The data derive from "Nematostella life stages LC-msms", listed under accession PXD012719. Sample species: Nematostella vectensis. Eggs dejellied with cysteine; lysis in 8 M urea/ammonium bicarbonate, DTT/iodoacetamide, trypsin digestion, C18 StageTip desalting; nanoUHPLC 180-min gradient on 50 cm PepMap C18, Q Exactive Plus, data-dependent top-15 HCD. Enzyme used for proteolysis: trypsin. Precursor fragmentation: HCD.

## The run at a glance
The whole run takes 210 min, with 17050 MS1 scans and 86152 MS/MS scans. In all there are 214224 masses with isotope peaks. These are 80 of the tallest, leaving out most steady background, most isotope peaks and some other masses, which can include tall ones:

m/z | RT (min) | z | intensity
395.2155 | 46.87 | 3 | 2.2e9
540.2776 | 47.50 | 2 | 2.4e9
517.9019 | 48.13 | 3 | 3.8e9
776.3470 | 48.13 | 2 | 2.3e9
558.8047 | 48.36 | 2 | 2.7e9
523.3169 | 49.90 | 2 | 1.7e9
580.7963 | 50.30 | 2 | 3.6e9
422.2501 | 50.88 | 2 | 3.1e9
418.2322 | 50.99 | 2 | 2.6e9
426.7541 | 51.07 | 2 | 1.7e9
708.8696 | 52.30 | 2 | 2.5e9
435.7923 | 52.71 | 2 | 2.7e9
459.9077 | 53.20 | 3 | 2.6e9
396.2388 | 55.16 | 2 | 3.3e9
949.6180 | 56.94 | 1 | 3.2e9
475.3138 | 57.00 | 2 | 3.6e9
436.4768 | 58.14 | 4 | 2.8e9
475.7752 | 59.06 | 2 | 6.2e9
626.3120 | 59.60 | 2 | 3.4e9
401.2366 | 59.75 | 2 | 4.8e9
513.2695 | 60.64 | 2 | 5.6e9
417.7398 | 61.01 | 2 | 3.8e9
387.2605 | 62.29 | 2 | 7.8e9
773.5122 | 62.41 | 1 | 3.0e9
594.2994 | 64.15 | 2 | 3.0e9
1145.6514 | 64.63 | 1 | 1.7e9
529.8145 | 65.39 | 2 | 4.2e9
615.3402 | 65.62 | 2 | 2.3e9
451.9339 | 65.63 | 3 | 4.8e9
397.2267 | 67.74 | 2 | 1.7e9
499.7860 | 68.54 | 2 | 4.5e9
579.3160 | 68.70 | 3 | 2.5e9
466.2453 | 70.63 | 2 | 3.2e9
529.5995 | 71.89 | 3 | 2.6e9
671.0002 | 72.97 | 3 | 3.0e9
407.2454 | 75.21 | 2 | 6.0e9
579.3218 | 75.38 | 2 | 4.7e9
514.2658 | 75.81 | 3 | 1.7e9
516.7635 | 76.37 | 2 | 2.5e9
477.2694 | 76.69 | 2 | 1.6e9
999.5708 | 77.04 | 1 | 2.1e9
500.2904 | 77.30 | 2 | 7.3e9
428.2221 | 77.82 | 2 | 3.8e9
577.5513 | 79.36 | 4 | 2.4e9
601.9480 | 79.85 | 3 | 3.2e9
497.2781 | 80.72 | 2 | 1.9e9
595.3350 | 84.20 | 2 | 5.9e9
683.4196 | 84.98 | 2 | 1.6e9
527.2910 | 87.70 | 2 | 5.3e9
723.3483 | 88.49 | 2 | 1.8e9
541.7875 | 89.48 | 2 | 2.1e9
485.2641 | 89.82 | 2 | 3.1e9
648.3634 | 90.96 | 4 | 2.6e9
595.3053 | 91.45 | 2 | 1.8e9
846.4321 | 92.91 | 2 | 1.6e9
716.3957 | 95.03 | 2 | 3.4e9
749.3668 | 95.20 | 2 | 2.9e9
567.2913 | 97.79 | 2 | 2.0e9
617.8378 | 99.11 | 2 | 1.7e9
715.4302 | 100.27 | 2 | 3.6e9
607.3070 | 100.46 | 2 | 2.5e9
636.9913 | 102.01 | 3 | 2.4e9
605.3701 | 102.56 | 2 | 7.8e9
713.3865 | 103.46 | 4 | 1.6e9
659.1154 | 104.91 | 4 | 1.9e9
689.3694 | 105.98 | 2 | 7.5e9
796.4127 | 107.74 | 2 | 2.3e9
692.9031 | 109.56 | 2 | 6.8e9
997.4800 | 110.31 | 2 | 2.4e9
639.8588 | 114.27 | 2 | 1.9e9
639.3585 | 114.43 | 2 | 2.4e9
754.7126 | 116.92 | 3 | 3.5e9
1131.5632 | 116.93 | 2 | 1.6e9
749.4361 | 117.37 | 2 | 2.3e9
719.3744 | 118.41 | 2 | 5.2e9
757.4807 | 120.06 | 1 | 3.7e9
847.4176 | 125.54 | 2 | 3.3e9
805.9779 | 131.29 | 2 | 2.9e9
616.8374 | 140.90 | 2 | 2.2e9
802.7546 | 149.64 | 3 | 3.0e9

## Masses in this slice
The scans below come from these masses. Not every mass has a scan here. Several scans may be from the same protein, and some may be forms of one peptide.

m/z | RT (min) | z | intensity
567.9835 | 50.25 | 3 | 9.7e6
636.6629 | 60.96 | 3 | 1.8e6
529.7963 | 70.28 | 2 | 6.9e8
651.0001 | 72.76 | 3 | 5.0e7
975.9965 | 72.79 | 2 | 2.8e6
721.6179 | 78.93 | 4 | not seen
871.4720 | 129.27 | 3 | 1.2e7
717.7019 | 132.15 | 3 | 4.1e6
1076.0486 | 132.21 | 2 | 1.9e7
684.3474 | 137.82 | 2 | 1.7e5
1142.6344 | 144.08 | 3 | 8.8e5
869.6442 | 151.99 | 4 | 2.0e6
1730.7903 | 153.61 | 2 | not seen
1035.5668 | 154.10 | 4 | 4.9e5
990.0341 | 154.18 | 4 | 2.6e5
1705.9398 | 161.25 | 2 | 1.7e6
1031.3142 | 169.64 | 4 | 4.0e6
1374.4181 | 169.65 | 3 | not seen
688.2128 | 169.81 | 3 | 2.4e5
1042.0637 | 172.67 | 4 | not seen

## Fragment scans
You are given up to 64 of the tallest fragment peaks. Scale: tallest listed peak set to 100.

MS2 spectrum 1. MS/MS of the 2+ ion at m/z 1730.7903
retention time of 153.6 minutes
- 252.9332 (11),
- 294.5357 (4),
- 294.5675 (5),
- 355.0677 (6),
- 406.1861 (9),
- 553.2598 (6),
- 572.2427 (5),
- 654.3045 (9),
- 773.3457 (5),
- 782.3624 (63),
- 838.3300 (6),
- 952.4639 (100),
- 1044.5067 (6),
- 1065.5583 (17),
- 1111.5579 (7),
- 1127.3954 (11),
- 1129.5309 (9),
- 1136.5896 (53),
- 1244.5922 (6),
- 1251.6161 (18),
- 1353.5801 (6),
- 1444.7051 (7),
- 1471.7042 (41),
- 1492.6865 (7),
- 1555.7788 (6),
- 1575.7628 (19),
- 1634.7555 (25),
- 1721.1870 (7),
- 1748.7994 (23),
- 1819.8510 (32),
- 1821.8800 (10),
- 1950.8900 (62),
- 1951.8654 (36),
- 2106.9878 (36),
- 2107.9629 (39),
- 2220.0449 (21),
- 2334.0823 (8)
Plausible peptides:
1) VSAMC[Carbamidomethyl]GMTSSDLLGVMANYGYDAIGIQTFC[Carbamidomethyl]AR isolated at M+1, probability 99%
From: Uncharacterized protein (NEMVEDRAFT_v1g60452, A7T4G1)
Matched peaks:
| m/z | ion |
|---|---|
| 406.1861 | y3+ |
| 553.2598 | y4+ |
| 654.3045 | y5+ |
| 782.3624 | y6+ |
| 838.3300 | b8+ |
| 952.4639 | y8+ |
| 1065.5583 | y9+ |
| 1127.3954 | b11+ |
| 1136.5896 | y10+ |
| 1251.6161 | y11+ |
| 1353.5801 | b13+ |
| 1471.7042 | y13+ |
| 1634.7555 | y14+ |
| 1748.7994 | y15+ |
| 1819.8510 | y16+ |
| 1950.8900 | y17+ |
| 2106.9878 | y19+ |
| 2220.0449 | y20+ |

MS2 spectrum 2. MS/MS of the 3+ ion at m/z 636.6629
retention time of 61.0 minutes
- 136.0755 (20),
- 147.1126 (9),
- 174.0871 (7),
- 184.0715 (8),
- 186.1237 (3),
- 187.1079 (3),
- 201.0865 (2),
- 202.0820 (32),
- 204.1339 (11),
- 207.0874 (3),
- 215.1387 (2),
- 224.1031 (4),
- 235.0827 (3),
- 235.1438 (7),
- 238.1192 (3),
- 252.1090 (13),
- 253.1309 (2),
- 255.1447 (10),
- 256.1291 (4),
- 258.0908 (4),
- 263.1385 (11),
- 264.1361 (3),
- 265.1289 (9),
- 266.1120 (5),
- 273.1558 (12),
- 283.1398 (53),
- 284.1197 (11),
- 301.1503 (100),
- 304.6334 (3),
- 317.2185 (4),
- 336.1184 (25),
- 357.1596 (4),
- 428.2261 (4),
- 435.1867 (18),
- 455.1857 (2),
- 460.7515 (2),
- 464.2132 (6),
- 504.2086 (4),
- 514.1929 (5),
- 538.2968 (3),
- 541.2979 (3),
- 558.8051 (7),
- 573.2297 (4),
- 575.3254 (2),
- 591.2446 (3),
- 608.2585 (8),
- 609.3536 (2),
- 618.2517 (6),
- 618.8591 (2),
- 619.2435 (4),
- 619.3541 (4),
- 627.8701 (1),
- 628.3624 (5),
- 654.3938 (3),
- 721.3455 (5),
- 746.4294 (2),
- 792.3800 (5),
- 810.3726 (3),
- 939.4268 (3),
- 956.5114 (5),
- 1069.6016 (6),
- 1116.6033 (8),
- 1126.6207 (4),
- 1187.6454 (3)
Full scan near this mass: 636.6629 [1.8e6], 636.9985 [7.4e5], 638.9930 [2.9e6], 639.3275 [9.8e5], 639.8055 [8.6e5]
Plausible peptides:
1) HNPC[Carbamidomethyl]VLAPTTAHVSLYK, probability 90%
From: Uncharacterized protein (NEMVEDRAFT_v1g60452, A7T4G1)
Matched peaks:
| m/z | ion |
|---|---|
| 136.0755 | imm Y |
| 147.1126 | y1+ |
| 235.0827 | b2-NH3+ |
| 252.1090 | b2+ |
| 304.6334 | b5++ |
| 558.8051 | y10++ |
| 608.2585 | b5+ |
| 609.3536 | y5+ |
| 721.3455 | b6+ |
| 792.3800 | b7+ |
| 1116.6033 | y10+ |
| 1187.6454 | y11+ |
Likely interfering peptide: GRVDIINSTLGK [z=2] - y2+ 204.1339, y3+ 317.2185, b4+ 428.2261, b6+ 654.3938, b9+ 956.5114, b10+ 1069.6016, b11+ 1126.6207

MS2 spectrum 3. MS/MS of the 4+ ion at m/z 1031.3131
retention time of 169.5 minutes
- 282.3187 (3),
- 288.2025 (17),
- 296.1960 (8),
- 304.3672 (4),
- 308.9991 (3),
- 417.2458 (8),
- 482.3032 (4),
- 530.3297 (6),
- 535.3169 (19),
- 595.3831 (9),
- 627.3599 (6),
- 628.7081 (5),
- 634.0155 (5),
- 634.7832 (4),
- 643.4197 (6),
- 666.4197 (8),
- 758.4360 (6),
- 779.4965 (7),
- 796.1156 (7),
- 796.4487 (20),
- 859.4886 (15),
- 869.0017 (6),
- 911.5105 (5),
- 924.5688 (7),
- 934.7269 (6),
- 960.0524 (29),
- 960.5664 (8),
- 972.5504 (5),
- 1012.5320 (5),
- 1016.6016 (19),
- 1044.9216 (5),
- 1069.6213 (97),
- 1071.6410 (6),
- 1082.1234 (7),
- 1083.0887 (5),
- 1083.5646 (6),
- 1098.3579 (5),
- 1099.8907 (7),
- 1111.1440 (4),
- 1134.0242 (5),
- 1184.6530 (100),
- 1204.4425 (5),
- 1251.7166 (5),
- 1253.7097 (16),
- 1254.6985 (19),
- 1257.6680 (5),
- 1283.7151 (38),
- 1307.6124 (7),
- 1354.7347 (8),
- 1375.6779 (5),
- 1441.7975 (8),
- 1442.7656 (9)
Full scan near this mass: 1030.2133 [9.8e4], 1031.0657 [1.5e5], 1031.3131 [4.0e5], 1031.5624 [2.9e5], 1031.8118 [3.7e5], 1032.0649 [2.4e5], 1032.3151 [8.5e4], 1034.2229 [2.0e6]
Plausible peptides:
1) DLLEDKLANKIPVVSVIAIMGTTEESAVDPLTDILELR isolated at M+1, probability 90%
From: Uncharacterized protein (NEMVEDRAFT_v1g60452, A7T4G1)
Matched peaks:
| m/z | ion |
|---|---|
| 288.2025 | y2+ |
| 296.1960 | int PVV |
| 417.2458 | y3+ |
| 530.3297 | y4+ |
| 535.3169 | y9++ |
| 595.3831 | int PVVSVI |
| 627.3599 | b11++ |
| 643.4197 | y5+ |
| 758.4360 | y6+ |
| 859.4886 | y7+ |
| 960.0524 | b18++ |
| 1012.5320 | b9+ |
| 1016.6016 | b19++ |
| 1069.6213 | y9+ |
| 1082.1234 | b20++ |
| 1184.6530 | y10+ |
| 1253.7097 | b11+ |
| 1283.7151 | y11+ |
| 1441.7975 | y13+ |

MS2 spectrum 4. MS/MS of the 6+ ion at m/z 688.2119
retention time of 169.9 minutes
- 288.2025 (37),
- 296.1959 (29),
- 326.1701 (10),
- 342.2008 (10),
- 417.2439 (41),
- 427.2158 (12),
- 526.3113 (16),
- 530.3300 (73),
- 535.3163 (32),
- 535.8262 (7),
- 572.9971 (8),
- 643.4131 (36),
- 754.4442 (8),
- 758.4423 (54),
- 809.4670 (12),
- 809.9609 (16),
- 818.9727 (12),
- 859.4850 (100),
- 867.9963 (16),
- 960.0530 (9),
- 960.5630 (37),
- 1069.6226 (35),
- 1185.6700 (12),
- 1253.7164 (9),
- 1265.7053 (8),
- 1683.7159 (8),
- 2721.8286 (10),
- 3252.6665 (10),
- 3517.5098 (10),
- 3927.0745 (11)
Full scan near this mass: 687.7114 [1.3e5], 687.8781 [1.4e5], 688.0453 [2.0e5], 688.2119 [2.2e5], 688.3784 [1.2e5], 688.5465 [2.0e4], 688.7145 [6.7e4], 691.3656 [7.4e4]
Plausible peptides:
1) DLLEDKLANKIPVVSVIAIMGTTEESAVDPLTDILELR isolated at M+3, probability 85%
From: Uncharacterized protein (NEMVEDRAFT_v1g60452, A7T4G1)
Matched peaks:
| m/z | ion |
|---|---|
| 288.2025 | y2+ |
| 296.1959 | int PVV |
| 326.1701 | int DPL |
| 342.2008 | b3+ |
| 417.2439 | y3+ |
| 427.2158 | int DPLT |
| 526.3113 | y9-H2O++ |
| 530.3300 | y4+ |
| 535.3163 | y9++ |
| 643.4131 | y5+ |
| 758.4423 | y6+ |
| 809.4670 | b15-H2O++ |
| 809.9609 | b15-NH3++ |
| 859.4850 | y7+ |
| 867.9963 | b16++ |
| 960.0530 | b18++ |
| 960.5630 | b18++ M+1 |
| 1069.6226 | y9+ |
| 1253.7164 | b11+ |
| 1265.7053 | y11-H2O+ |

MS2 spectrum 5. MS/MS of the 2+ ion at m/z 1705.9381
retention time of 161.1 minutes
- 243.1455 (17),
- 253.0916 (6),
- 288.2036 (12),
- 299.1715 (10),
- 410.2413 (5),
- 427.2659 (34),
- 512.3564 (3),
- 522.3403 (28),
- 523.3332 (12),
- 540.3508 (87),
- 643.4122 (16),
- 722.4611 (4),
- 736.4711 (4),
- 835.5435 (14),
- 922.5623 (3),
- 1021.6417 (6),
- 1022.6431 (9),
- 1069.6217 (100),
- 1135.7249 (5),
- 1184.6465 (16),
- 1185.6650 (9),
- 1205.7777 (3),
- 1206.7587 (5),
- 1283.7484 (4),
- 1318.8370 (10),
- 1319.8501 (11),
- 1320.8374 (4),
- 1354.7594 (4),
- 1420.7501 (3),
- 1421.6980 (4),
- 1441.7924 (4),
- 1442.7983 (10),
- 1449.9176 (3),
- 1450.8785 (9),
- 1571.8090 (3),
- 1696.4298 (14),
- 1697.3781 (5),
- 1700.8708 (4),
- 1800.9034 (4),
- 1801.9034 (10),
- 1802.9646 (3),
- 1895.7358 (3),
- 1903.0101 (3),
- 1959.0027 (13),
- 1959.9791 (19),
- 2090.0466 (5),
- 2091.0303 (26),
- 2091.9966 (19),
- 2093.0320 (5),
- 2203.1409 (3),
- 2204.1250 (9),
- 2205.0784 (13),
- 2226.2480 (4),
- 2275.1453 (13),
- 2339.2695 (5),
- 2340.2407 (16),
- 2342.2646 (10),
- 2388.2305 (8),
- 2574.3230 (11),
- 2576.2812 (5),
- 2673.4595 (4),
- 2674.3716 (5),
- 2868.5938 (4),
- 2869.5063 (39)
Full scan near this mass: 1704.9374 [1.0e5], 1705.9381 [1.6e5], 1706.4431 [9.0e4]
Plausible peptides:
1) LANKIPVVSVIAIMGTTEESAVDPLTDILELR isolated at M+3, probability 99%
From: Uncharacterized protein (NEMVEDRAFT_v1g60452, A7T4G1)
Matched peaks:
| m/z | ion |
|---|---|
| 243.1455 | int NK |
| 288.2036 | y2+ |
| 299.1715 | b3+ |
| 410.2413 | b4-NH3+ |
| 427.2659 | b4+ |
| 512.3564 | a5+ |
| 522.3403 | b5-H2O+ |
| 523.3332 | b5-NH3+ |
| 540.3508 | b5+ |
| 643.4122 | y5+ |
| 736.4711 | b7+ |
| 835.5435 | b8+ |
| 922.5623 | b9+ |
| 1021.6417 | b10+ |
| 1022.6431 | b10+ M+1 |
| 1069.6217 | y9+ |
| 1184.6465 | y10+ |
| 1205.7777 | b12+ |
| 1318.8370 | b13+ |
| 1319.8501 | b13+ M+1 |
| 1354.7594 | y12+ |
| 1441.7924 | y13+ |
| 1442.7983 | y13+ M+1 |
| 1800.9034 | y16+ |
| 1801.9034 | y16+ M+1 |
| 1959.0027 | y18+ |
| 2090.0466 | y19+ |
| 2203.1409 | y20+ |
| 2339.2695 | b23+ |

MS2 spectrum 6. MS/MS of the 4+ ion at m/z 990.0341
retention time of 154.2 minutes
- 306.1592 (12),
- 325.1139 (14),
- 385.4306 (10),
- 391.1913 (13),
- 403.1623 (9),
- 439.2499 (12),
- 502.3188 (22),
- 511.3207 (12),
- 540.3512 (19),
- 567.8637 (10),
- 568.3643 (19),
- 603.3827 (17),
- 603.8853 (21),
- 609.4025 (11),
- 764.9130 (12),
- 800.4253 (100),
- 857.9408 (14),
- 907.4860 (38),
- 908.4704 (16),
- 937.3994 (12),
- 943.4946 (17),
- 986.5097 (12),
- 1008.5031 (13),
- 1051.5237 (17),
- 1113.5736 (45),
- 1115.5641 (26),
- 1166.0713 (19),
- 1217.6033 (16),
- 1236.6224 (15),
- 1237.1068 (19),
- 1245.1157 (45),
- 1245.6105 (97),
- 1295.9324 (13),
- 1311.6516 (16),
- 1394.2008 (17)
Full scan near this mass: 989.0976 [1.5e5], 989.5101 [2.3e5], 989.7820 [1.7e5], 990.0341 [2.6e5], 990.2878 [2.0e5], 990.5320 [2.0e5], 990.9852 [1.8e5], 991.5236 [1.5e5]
Plausible peptides:
1) LANKIPVVSVIAIM[Oxidation]GTTEESAVDPLTDILELRNEMR isolated at M+3, probability 90%
From: Uncharacterized protein (NEMVEDRAFT_v1g60452, A7T4G1)
Matched peaks:
| m/z | ion |
|---|---|
| 306.1592 | y2+ |
| 502.3188 | b10-H2O++ |
| 511.3207 | b10++ |
| 540.3512 | b5+ |
| 567.8637 | b11++ |
| 568.3643 | b11++ M+1 |
| 603.3827 | b12++ |
| 603.8853 | b12++ M+1 |
| 800.4253 | y13++ |
| 857.9408 | y14++ |
| 907.4860 | y15++ |
| 986.5097 | y17++ |
| 1115.5641 | y19++ |
| 1166.0713 | y20++ |
| 1245.1157 | y22++ |
| 1245.6105 | y22++ M+1 |

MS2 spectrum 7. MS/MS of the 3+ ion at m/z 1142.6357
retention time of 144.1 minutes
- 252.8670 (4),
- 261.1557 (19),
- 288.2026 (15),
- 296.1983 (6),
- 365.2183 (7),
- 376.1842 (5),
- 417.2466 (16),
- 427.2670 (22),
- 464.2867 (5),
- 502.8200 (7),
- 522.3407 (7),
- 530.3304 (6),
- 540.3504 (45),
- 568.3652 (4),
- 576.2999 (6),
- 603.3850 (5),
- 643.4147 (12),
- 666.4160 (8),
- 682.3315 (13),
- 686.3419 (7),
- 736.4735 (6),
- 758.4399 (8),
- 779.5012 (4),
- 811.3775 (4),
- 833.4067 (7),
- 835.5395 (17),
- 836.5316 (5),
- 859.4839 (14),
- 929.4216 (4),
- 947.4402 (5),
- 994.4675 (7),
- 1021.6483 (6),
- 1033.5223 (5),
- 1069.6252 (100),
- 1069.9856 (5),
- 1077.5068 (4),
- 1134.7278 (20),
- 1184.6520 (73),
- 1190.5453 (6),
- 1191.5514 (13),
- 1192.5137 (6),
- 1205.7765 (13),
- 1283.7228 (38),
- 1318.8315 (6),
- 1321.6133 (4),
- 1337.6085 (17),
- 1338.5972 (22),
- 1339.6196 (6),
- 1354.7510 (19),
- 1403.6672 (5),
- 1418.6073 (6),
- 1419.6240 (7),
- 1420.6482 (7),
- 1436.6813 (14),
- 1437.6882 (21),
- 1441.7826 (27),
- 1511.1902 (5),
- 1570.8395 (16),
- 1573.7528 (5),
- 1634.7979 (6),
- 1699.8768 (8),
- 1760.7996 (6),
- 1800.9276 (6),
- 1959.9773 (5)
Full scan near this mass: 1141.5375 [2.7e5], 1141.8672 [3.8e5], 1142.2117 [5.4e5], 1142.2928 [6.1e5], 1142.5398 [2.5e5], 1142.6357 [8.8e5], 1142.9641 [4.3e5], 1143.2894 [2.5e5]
Plausible peptides:
1) LANKIPVVSVIAIM[Oxidation]GTTEESAVDPLTDILELR isolated at M+2, probability 90%
From: Uncharacterized protein (NEMVEDRAFT_v1g60452, A7T4G1)
Matched peaks:
| m/z | ion |
|---|---|
| 288.2026 | y2+ |
| 296.1983 | int PVV |
| 417.2466 | y3+ |
| 427.2670 | b4+ |
| 522.3407 | b5-H2O+ |
| 530.3304 | y4+ |
| 540.3504 | b5+ |
| 603.3850 | b12++ |
| 643.4147 | y5+ |
| 736.4735 | b7+ |
| 758.4399 | y6+ |
| 835.5395 | b8+ |
| 859.4839 | y7+ |
| 1021.6483 | b10+ |
| 1069.6252 | y9+ |
| 1134.7278 | b11+ |
| 1184.6520 | y10+ |
| 1205.7765 | b12+ |
| 1283.7228 | y11+ |
| 1354.7510 | y12+ |
| 1441.7826 | y13+ |
| 1570.8395 | y14+ |
| 1699.8768 | y15+ |
| 1800.9276 | y16+ |

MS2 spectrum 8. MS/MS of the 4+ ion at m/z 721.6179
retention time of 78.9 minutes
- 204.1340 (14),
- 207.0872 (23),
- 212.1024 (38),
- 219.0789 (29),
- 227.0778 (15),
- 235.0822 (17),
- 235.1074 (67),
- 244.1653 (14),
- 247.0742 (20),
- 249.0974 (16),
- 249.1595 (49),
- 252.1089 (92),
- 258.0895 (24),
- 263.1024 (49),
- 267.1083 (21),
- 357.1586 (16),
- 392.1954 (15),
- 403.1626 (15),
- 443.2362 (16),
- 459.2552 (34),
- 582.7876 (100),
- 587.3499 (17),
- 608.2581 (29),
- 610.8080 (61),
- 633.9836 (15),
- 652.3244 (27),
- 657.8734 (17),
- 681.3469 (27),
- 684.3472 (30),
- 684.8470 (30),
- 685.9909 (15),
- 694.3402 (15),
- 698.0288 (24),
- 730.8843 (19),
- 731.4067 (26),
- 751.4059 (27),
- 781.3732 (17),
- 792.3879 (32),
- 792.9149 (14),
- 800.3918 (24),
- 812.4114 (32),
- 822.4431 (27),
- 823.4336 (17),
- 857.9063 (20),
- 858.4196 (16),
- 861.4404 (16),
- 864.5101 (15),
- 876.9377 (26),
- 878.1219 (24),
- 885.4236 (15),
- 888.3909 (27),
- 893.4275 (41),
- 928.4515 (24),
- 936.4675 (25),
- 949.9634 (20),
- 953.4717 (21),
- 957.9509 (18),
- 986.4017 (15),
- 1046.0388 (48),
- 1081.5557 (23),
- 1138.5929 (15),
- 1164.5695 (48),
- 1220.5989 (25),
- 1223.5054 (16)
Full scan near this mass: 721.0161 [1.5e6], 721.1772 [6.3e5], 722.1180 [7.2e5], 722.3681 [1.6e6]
Plausible peptides:
1) HNPC[Carbamidomethyl]VLAPTTAHVSLYK[Carboxymethyl]GC[Carbamidomethyl]TILGMGK, probability 35%
From: Uncharacterized protein (NEMVEDRAFT_v1g60452, A7T4G1), if the peptide is right
Matched peaks:
| m/z | ion |
|---|---|
| 204.1340 | y2+ |
| 235.0822 | b2-NH3+ |
| 252.1089 | b2+ |
| 392.1954 | y4+ |
| 608.2581 | b5+ |
| 698.0288 | y19+++ |
| 792.3879 | b7+ |
| 792.9149 | y14++ |
| 861.4404 | y15++ |
| 878.1219 | y24+++ |
| 936.4675 | y9+ |
| 1138.5929 | y21++ |

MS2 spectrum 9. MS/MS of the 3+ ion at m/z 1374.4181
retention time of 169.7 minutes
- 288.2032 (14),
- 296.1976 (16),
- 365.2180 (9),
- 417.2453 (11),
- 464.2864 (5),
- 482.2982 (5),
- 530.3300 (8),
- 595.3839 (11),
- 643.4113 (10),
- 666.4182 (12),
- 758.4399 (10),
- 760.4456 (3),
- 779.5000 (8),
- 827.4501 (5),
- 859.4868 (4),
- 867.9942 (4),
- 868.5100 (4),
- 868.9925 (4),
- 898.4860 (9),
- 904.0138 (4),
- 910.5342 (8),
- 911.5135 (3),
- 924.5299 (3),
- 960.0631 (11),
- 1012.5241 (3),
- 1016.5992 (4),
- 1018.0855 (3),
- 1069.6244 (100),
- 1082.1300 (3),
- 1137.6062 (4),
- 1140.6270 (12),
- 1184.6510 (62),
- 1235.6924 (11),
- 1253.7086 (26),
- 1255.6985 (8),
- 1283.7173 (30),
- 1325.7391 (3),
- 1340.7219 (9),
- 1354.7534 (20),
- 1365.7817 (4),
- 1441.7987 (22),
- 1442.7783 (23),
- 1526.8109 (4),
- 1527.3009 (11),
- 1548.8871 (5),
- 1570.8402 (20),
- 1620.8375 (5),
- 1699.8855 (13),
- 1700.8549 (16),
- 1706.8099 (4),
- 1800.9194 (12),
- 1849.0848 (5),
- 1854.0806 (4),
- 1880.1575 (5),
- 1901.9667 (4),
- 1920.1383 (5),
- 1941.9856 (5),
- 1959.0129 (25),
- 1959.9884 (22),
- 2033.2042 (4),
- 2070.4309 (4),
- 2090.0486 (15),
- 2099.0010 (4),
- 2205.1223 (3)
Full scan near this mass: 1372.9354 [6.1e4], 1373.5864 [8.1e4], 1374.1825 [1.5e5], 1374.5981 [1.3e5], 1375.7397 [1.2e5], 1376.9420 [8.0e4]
Plausible peptides:
1) DLLEDKLANKIPVVSVIAIMGTTEESAVDPLTDILELR, probability 99%
From: Uncharacterized protein (NEMVEDRAFT_v1g60452, A7T4G1)
Matched peaks:
| m/z | ion |
|---|---|
| 288.2032 | y2+ |
| 296.1976 | int PVV |
| 417.2453 | y3+ |
| 482.2982 | int PVVSV |
| 530.3300 | y4+ |
| 595.3839 | int PVVSVI |
| 643.4113 | y5+ |
| 758.4399 | y6+ |
| 827.4501 | b7+ |
| 859.4868 | y7+ |
| 867.9942 | b16++ |
| 898.4860 | b8+ |
| 960.0631 | b18++ |
| 1012.5241 | b9+ |
| 1016.5992 | b19++ |
| 1069.6244 | y9+ |
| 1082.1300 | b20++ |
| 1140.6270 | b10+ |
| 1184.6510 | y10+ |
| 1235.6924 | b11-H2O+ |
| 1253.7086 | b11+ |
| 1283.7173 | y11+ |
| 1340.7219 | b25++ |
| 1354.7534 | y12+ |
| 1441.7987 | y13+ |
| 1526.8109 | b29++ |
| 1527.3009 | b29++ M+1 |
| 1548.8871 | b14+ |
| 1570.8402 | y14+ |
| 1699.8855 | y15+ |
| 1800.9194 | y16+ |
| 1901.9667 | y17+ |
| 1941.9856 | y18-NH3+ |
| 1959.0129 | y18+ |
| 2090.0486 | y19+ |

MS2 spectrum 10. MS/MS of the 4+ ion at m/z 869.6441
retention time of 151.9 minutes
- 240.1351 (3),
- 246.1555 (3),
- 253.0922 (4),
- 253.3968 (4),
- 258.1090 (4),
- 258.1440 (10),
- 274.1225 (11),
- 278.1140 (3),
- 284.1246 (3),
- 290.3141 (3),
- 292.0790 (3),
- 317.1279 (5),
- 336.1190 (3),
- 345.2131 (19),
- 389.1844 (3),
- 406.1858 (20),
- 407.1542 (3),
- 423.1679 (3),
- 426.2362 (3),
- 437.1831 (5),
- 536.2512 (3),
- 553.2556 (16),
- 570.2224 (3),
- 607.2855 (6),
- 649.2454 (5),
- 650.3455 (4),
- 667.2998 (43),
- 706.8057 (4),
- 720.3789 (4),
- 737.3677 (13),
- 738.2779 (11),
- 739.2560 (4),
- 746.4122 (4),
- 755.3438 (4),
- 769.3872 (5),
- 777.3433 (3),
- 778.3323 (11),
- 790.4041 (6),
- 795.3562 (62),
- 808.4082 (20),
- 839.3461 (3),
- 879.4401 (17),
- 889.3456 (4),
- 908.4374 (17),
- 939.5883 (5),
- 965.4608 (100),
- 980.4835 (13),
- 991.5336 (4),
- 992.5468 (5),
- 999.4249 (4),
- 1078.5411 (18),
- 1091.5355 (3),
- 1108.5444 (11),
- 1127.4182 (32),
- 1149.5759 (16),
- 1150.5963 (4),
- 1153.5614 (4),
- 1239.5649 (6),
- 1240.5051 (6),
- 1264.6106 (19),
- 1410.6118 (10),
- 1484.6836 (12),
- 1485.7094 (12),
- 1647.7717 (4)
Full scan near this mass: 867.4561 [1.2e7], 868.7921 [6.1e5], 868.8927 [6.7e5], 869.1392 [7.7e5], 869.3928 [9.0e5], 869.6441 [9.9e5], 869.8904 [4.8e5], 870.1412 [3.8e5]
Plausible peptides:
1) VSAMC[Carbamidomethyl]GMTSSDLLGVM[Oxidation]ANYGYDAIGIQTFC[Carbamidomethyl]AR, probability 90%
From: Uncharacterized protein (NEMVEDRAFT_v1g60452, A7T4G1)
Matched peaks:
| m/z | ion |
|---|---|
| 240.1351 | b3-H2O+ |
| 246.1555 | y2+ |
| 258.1440 | b3+ |
| 389.1844 | b4+ |
| 406.1858 | y3+ |
| 553.2556 | y4+ |
| 1127.4182 | b11+ |
| 1240.5051 | b12+ |
| 1410.6118 | b14+ |
Likely interfering peptide: LC[Carbamidomethyl]YVALDFEQEMETAASSSSLEK [z=3] - b2+ 274.1225, b3+ 437.1831, b4+ 536.2512, b6+ 720.3789, y7+ 737.3677, y8+ 808.4082, y9+ 879.4401, y10+ 980.4835, b10+ 1239.5649

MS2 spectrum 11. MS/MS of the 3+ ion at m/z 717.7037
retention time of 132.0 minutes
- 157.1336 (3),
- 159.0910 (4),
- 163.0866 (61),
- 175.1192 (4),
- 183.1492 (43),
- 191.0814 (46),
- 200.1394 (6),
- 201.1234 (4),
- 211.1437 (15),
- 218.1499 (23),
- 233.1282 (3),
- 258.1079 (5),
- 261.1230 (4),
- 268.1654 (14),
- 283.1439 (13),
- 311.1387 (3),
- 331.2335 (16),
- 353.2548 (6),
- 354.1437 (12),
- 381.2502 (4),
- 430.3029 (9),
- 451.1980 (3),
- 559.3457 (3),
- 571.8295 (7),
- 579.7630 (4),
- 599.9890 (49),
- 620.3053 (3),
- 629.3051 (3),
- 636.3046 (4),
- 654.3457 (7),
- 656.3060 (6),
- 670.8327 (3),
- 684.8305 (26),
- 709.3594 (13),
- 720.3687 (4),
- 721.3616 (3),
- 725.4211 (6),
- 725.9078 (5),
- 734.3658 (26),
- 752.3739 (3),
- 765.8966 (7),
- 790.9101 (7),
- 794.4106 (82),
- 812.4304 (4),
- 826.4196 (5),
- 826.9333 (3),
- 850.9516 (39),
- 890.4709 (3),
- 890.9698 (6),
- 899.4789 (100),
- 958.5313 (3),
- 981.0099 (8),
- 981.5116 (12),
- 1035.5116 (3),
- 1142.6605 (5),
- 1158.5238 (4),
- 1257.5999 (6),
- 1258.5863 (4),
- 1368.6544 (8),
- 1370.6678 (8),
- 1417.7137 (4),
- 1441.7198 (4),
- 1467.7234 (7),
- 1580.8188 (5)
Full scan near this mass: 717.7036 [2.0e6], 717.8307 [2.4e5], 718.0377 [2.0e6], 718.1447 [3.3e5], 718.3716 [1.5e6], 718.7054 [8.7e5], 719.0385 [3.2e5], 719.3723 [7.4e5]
Plausible peptides:
1) [Carbamyl]-FYPLGLC[Carbamidomethyl]DAIRNEEVLAK, probability 90%
From: Uncharacterized protein (NEMVEDRAFT_v1g60452, A7T4G1)
Matched peaks:
| m/z | ion |
|---|---|
| 163.0866 | a1+ |
| 183.1492 | int PL-CO |
| 191.0814 | b1+ |
| 200.1394 | y2-H2O+ |
| 201.1234 | y2-NH3+ |
| 211.1437 | int PL |
| 218.1499 | y2+ |
| 233.1282 | int YP-CO |
| 261.1230 | int YP |
| 268.1654 | int PLG |
| 331.2335 | y3+ |
| 354.1437 | b2+ |
| 381.2502 | int PLGL |
| 430.3029 | y4+ |
| 451.1980 | b3+ |
| 559.3457 | y5+ |
| 571.8295 | y10++ |
| 599.9890 | y16+++ |
| 654.3457 | y17+++ |
| 656.3060 | int PLGLC[Carbamidomethyl]D |
| 709.3594 | y12++ |
| 765.8966 | y13++ |
| 794.4106 | y14++ |
| 850.9516 | y15++ |
| 890.4709 | y16-H2O++ |
| 890.9698 | y16-NH3++ |
| 899.4789 | y16++ |
| 958.5313 | y8+ |
| 981.0099 | y17++ |
| 981.5116 | y17++ M+1 |
| 1142.6605 | y10+ |
| 1417.7137 | y12+ |

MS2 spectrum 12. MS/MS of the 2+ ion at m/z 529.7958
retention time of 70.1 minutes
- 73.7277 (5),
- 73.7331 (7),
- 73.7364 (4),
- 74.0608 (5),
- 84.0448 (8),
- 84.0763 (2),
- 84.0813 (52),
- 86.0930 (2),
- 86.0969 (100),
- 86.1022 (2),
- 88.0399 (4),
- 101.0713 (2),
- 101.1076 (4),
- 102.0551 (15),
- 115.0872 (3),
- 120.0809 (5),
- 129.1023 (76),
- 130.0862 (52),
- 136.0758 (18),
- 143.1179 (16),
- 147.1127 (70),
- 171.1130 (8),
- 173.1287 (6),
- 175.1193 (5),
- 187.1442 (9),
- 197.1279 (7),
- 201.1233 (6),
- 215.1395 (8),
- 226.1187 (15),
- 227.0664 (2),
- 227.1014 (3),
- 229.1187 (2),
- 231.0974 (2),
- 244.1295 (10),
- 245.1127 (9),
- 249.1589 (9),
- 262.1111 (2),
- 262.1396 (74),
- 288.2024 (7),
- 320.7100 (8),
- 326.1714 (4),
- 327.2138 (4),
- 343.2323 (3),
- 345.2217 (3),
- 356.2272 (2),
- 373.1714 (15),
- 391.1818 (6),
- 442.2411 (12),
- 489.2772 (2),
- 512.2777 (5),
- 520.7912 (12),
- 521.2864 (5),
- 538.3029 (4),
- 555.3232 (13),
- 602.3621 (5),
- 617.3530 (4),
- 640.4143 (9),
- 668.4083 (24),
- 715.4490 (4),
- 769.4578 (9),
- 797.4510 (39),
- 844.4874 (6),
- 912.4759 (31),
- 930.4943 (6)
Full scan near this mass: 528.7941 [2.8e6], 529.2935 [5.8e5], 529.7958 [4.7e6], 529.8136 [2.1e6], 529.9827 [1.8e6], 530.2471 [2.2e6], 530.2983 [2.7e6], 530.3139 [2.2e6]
Plausible peptides:
1) GLRDLLEDK, probability 99%
From: Uncharacterized protein (NEMVEDRAFT_v1g60452, A7T4G1)
Matched peaks:
| m/z | ion |
|---|---|
| 84.0448 | imm E-H2O |
| 84.0813 | imm K-NH3 |
| 86.0969 | imm L/I |
| 88.0399 | imm D |
| 101.1076 | imm K |
| 102.0551 | imm E |
| 129.1023 | y1-H2O+ |
| 130.0862 | y1-NH3+ |
| 143.1179 | a2+ |
| 147.1127 | y1+ |
| 171.1130 | b2+ |
| 201.1233 | int DL-CO |
| 229.1187 | int DL |
| 244.1295 | y2-H2O+ |
| 245.1127 | y2-NH3+ |
| 262.1396 | y2+ |
| 327.2138 | b3+ |
| 373.1714 | y3-H2O+ |
| 391.1818 | y3+ |
| 442.2411 | b4+ |
| 520.7912 | precursor-H2O++ |
| 521.2864 | precursor-NH3++ |
| 538.3029 | b5-NH3+ |
| 555.3232 | b5+ |
| 617.3530 | y5+ |
| 640.4143 | a6+ |
| 668.4083 | b6+ |
| 769.4578 | a7+ |
| 797.4510 | b7+ |
| 912.4759 | b8+ |

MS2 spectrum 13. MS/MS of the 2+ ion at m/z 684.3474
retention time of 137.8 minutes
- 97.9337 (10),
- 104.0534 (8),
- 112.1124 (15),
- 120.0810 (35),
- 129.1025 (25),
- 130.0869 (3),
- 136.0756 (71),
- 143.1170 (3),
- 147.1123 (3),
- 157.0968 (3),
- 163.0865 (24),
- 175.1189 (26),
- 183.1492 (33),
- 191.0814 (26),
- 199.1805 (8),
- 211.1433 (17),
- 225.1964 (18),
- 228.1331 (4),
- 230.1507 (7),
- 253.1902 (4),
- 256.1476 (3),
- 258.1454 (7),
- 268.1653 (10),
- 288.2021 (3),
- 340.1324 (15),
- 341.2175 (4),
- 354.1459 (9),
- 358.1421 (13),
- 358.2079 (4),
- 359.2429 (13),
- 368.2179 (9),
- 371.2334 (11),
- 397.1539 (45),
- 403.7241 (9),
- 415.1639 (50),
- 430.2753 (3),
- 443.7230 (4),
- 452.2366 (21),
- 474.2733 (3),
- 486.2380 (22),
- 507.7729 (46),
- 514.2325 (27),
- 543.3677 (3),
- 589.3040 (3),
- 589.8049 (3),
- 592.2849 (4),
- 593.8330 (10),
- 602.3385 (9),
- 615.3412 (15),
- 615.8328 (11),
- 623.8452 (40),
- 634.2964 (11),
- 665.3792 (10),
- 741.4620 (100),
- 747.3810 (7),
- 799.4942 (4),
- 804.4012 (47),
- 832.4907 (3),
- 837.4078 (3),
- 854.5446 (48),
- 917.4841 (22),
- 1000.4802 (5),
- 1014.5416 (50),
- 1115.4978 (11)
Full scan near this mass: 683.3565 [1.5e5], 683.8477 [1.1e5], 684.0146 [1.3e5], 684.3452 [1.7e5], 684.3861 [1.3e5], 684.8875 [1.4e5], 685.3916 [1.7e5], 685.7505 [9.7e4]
Relative to scan 11, this peptide measures about 783.41 Da lighter. Recurring here: that scan's b1+ and b2+. Moved by the same mass, divided by the ion's charge: that scan's y8+ to 175.1189 (y1+ here), y10+ to 359.2429 (y3+ here), y12+ to 634.2964 (y5+ here), y16++ to 507.7729 (y9++ here), y17++ to 589.3040 (y10++ here).
Plausible peptides:
1) [Carbamyl]-FYPLGLC[Carbamidomethyl]DAIR, probability 85%
From: Uncharacterized protein (NEMVEDRAFT_v1g60452, A7T4G1)
Matched peaks:
| m/z | ion |
|---|---|
| 120.0810 | imm F |
| 136.0756 | imm Y |
| 163.0865 | a1+ |
| 175.1189 | y1+ |
| 191.0814 | b1+ |
| 268.1653 | int PLG |
| 288.2021 | y2+ |
| 354.1459 | b2+ |
| 359.2429 | y3+ |
| 507.7729 | y9++ |
| 589.3040 | y10++ |
| 589.8049 | y10++ M+1 |
| 634.2964 | y5+ |
| 747.3810 | y6+ |
| 804.4012 | y7+ |
| 917.4841 | y8+ |
| 1014.5416 | y9+ |

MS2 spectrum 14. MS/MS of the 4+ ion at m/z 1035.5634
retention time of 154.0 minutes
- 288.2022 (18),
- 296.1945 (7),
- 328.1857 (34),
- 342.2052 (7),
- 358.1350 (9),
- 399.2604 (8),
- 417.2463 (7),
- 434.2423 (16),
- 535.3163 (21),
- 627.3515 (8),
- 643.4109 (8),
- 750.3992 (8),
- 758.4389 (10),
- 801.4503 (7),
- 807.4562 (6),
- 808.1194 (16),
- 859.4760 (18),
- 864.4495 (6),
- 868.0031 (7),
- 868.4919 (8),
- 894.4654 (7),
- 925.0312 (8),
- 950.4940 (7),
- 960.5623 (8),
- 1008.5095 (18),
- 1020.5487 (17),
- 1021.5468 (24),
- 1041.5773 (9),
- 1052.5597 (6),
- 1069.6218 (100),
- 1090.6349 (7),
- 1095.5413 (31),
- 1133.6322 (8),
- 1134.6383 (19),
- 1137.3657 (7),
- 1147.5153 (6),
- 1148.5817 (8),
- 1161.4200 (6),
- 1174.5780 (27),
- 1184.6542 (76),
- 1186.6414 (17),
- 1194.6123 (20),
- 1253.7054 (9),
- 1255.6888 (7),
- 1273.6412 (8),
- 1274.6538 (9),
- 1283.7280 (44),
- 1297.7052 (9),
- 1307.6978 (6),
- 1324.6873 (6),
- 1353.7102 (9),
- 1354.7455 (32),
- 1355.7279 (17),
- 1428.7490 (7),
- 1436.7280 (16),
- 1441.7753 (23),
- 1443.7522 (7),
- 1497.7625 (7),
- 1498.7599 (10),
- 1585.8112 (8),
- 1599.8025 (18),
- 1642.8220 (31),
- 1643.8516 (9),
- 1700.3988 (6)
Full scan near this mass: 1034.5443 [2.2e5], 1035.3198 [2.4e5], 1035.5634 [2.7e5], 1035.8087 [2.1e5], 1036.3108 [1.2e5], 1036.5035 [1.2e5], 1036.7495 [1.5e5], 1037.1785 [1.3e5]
Plausible peptides:
1) DLLEDKLANKIPVVSVIAIM[Oxidation]GTTEESAVDPLTDILELR isolated at M+2, probability 85%
From: Uncharacterized protein (NEMVEDRAFT_v1g60452, A7T4G1)
Matched peaks:
| m/z | ion |
|---|---|
| 288.2022 | y2+ |
| 296.1945 | int PVV |
| 342.2052 | b3+ |
| 399.2604 | int VSVI |
| 417.2463 | y3+ |
| 535.3163 | y9++ |
| 627.3515 | b11++ |
| 643.4109 | y5+ |
| 758.4389 | y6+ |
| 859.4760 | y7+ |
| 868.0031 | b16++ |
| 1069.6218 | y9+ |
| 1184.6542 | y10+ |
| 1253.7054 | b11+ |
| 1283.7280 | y11+ |
| 1354.7455 | y12+ |
| 1441.7753 | y13+ |

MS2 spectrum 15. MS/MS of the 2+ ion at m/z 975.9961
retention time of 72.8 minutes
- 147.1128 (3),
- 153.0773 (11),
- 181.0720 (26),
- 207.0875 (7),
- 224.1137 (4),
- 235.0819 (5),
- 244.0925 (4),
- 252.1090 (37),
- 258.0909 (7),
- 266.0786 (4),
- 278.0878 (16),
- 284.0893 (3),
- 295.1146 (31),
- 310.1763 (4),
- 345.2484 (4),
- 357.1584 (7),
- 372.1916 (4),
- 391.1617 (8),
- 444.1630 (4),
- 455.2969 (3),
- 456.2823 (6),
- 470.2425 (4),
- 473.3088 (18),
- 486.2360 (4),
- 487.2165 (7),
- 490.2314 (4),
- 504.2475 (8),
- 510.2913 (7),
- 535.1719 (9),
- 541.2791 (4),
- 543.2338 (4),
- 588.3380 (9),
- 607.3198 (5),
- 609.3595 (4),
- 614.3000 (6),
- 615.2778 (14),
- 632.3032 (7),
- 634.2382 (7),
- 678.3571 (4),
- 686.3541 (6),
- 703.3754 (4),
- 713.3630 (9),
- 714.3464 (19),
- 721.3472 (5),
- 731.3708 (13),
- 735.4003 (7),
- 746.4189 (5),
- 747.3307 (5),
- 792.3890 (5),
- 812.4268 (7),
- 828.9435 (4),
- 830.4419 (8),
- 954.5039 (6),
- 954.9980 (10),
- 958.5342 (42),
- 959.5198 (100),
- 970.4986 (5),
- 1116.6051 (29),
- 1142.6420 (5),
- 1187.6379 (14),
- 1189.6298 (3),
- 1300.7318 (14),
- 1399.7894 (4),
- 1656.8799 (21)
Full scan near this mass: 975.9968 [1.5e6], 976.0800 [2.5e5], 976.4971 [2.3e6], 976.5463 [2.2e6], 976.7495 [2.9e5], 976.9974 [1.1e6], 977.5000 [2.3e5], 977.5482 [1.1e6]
Relative to scan 2, the neutral mass is about 43.01 Da heavier. The peaks in common include that scan's y1+, y5+, y10+ and y11+. Moved by the same mass: that scan's b2+ to 295.1146.
Plausible peptides:
1) [Carbamyl]-HNPC[Carbamidomethyl]VLAPTTAHVSLYK, probability 90%
From: Uncharacterized protein (NEMVEDRAFT_v1g60452, A7T4G1)
Matched peaks:
| m/z | ion |
|---|---|
| 147.1128 | y1+ |
| 153.0773 | a1+ |
| 181.0720 | b1+ |
| 278.0878 | b2-NH3+ |
| 295.1146 | b2+ |
| 310.1763 | y2+ |
| 357.1584 | int PC[Carbamidomethyl]V |
| 470.2425 | int PC[Carbamidomethyl]VL |
| 510.2913 | y4+ |
| 535.1719 | b4-NH3+ |
| 541.2791 | int PC[Carbamidomethyl]VLA |
| 607.3198 | int PTTAHV |
| 609.3595 | y5+ |
| 634.2382 | b5-NH3+ |
| 721.3472 | b13++ |
| 746.4189 | y6+ |
| 747.3307 | b6-NH3+ |
| 828.9435 | y15++ |
| 1116.6051 | y10+ |
| 1187.6379 | y11+ |
| 1300.7318 | y12+ |
| 1399.7894 | y13+ |
| 1656.8799 | y15+ |

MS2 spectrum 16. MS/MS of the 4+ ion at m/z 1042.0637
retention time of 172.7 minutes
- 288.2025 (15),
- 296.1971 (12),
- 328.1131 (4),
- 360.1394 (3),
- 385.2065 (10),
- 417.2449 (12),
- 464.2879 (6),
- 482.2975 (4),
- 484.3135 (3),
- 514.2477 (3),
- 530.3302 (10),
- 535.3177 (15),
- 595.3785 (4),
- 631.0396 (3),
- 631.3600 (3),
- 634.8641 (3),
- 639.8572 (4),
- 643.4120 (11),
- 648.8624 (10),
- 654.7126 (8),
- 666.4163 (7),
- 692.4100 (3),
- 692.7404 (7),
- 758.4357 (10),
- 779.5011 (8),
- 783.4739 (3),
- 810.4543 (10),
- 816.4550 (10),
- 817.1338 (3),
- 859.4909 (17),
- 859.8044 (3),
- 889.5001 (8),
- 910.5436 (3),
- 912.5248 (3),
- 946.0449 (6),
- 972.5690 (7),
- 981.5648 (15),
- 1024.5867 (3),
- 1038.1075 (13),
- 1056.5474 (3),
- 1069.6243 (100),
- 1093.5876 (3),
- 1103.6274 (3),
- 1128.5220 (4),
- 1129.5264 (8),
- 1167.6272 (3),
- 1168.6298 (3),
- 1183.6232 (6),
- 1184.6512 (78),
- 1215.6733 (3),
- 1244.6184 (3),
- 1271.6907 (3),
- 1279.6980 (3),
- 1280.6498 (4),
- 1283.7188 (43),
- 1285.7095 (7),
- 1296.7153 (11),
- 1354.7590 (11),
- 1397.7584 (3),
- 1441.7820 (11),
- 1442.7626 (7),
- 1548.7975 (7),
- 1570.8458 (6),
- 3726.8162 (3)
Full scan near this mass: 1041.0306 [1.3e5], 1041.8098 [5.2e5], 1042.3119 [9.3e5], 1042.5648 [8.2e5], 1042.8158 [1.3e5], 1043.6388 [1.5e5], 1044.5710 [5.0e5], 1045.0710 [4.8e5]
Plausible peptides:
1) [Formyl]-DLLEDKLANKIPVVSVIAIM[Oxidation]GTTEESAVDPLTDILELR, probability 20%
2) DLLEDK[Formyl]LANKIPVVSVIAIM[Oxidation]GTTEESAVDPLTDILELR, probability 10%
The site of the modification is ambiguous.
From: Uncharacterized protein (NEMVEDRAFT_v1g60452, A7T4G1), if the peptide is right
Matched peaks under the best match:
| m/z | ion |
|---|---|
| 288.2025 | y2+ |
| 296.1971 | int PVV |
| 360.1394 | int TEE |
| 417.2449 | y3+ |
| 482.2975 | int PVVSV |
| 530.3302 | y4+ |
| 535.3177 | y9++ |
| 595.3785 | int PVVSVI |
| 643.4120 | y5+ |
| 758.4357 | y6+ |
| 859.4909 | y7+ |
| 972.5690 | y8+ |
| 1069.6243 | y9+ |
| 1167.6272 | y10-NH3+ |
| 1168.6298 | b10+ |
| 1184.6512 | y10+ |
| 1283.7188 | y11+ |
| 1354.7590 | y12+ |
| 1441.7820 | y13+ |
| 1442.7626 | y27++ |
| 1548.7975 | b29++ |
| 1570.8458 | y14+ |

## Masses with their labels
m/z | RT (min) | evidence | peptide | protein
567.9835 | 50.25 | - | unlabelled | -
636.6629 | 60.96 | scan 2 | HNPC[Carbamidomethyl]VLAPTTAHVSLYK | Uncharacterized protein (A7T4G1)
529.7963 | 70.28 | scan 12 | GLRDLLEDK | Uncharacterized protein (A7T4G1)
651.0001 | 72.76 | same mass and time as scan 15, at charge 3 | [Carbamyl]-HNPC[Carbamidomethyl]VLAPTTAHVSLYK | Uncharacterized protein (A7T4G1)
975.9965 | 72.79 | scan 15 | [Carbamyl]-HNPC[Carbamidomethyl]VLAPTTAHVSLYK | Uncharacterized protein (A7T4G1)
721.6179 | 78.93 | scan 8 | HNPC[Carbamidomethyl]VLAPTTAHVSLYK[Carboxymethyl]GC[Carbamidomethyl]TILGMGK (only a guess) | Uncharacterized protein (A7T4G1), if the peptide is right
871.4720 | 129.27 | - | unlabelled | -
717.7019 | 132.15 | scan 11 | [Carbamyl]-FYPLGLC[Carbamidomethyl]DAIRNEEVLAK | Uncharacterized protein (A7T4G1)
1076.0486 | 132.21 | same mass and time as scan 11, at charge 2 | [Carbamyl]-FYPLGLC[Carbamidomethyl]DAIRNEEVLAK | Uncharacterized protein (A7T4G1)
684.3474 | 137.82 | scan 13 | [Carbamyl]-FYPLGLC[Carbamidomethyl]DAIR | Uncharacterized protein (A7T4G1)
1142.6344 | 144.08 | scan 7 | LANKIPVVSVIAIM[Oxidation]GTTEESAVDPLTDILELR isolated at M+2 | Uncharacterized protein (A7T4G1)
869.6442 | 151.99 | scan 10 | VSAMC[Carbamidomethyl]GMTSSDLLGVM[Oxidation]ANYGYDAIGIQTFC[Carbamidomethyl]AR | Uncharacterized protein (A7T4G1)
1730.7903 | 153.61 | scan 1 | VSAMC[Carbamidomethyl]GMTSSDLLGVMANYGYDAIGIQTFC[Carbamidomethyl]AR isolated at M+1 | Uncharacterized protein (A7T4G1)
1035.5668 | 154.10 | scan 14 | DLLEDKLANKIPVVSVIAIM[Oxidation]GTTEESAVDPLTDILELR isolated at M+2 | Uncharacterized protein (A7T4G1)
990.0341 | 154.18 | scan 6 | LANKIPVVSVIAIM[Oxidation]GTTEESAVDPLTDILELRNEMR isolated at M+3 | Uncharacterized protein (A7T4G1)
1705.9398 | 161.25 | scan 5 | LANKIPVVSVIAIMGTTEESAVDPLTDILELR isolated at M+3 | Uncharacterized protein (A7T4G1)
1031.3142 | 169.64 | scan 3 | DLLEDKLANKIPVVSVIAIMGTTEESAVDPLTDILELR isolated at M+1 | Uncharacterized protein (A7T4G1)
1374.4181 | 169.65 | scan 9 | DLLEDKLANKIPVVSVIAIMGTTEESAVDPLTDILELR | Uncharacterized protein (A7T4G1)
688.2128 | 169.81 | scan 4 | DLLEDKLANKIPVVSVIAIMGTTEESAVDPLTDILELR isolated at M+3 | Uncharacterized protein (A7T4G1)
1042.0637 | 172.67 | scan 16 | [Formyl]-DLLEDKLANKIPVVSVIAIM[Oxidation]GTTEESAVDPLTDILELR (only a guess) | Uncharacterized protein (A7T4G1), if the peptide is right

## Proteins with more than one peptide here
- Scans 1, 2, 3, 4, 5, 6, 7, 9, 10, 11, 12, 13, 14 and 15: 8 peptides of Uncharacterized protein (NEMVEDRAFT_v1g60452, A7T4G1). These scans cover residues 181-198, 238-269, 274-290 and 317-361 of its 592 residues. Scans 8 and 16 may belong here too.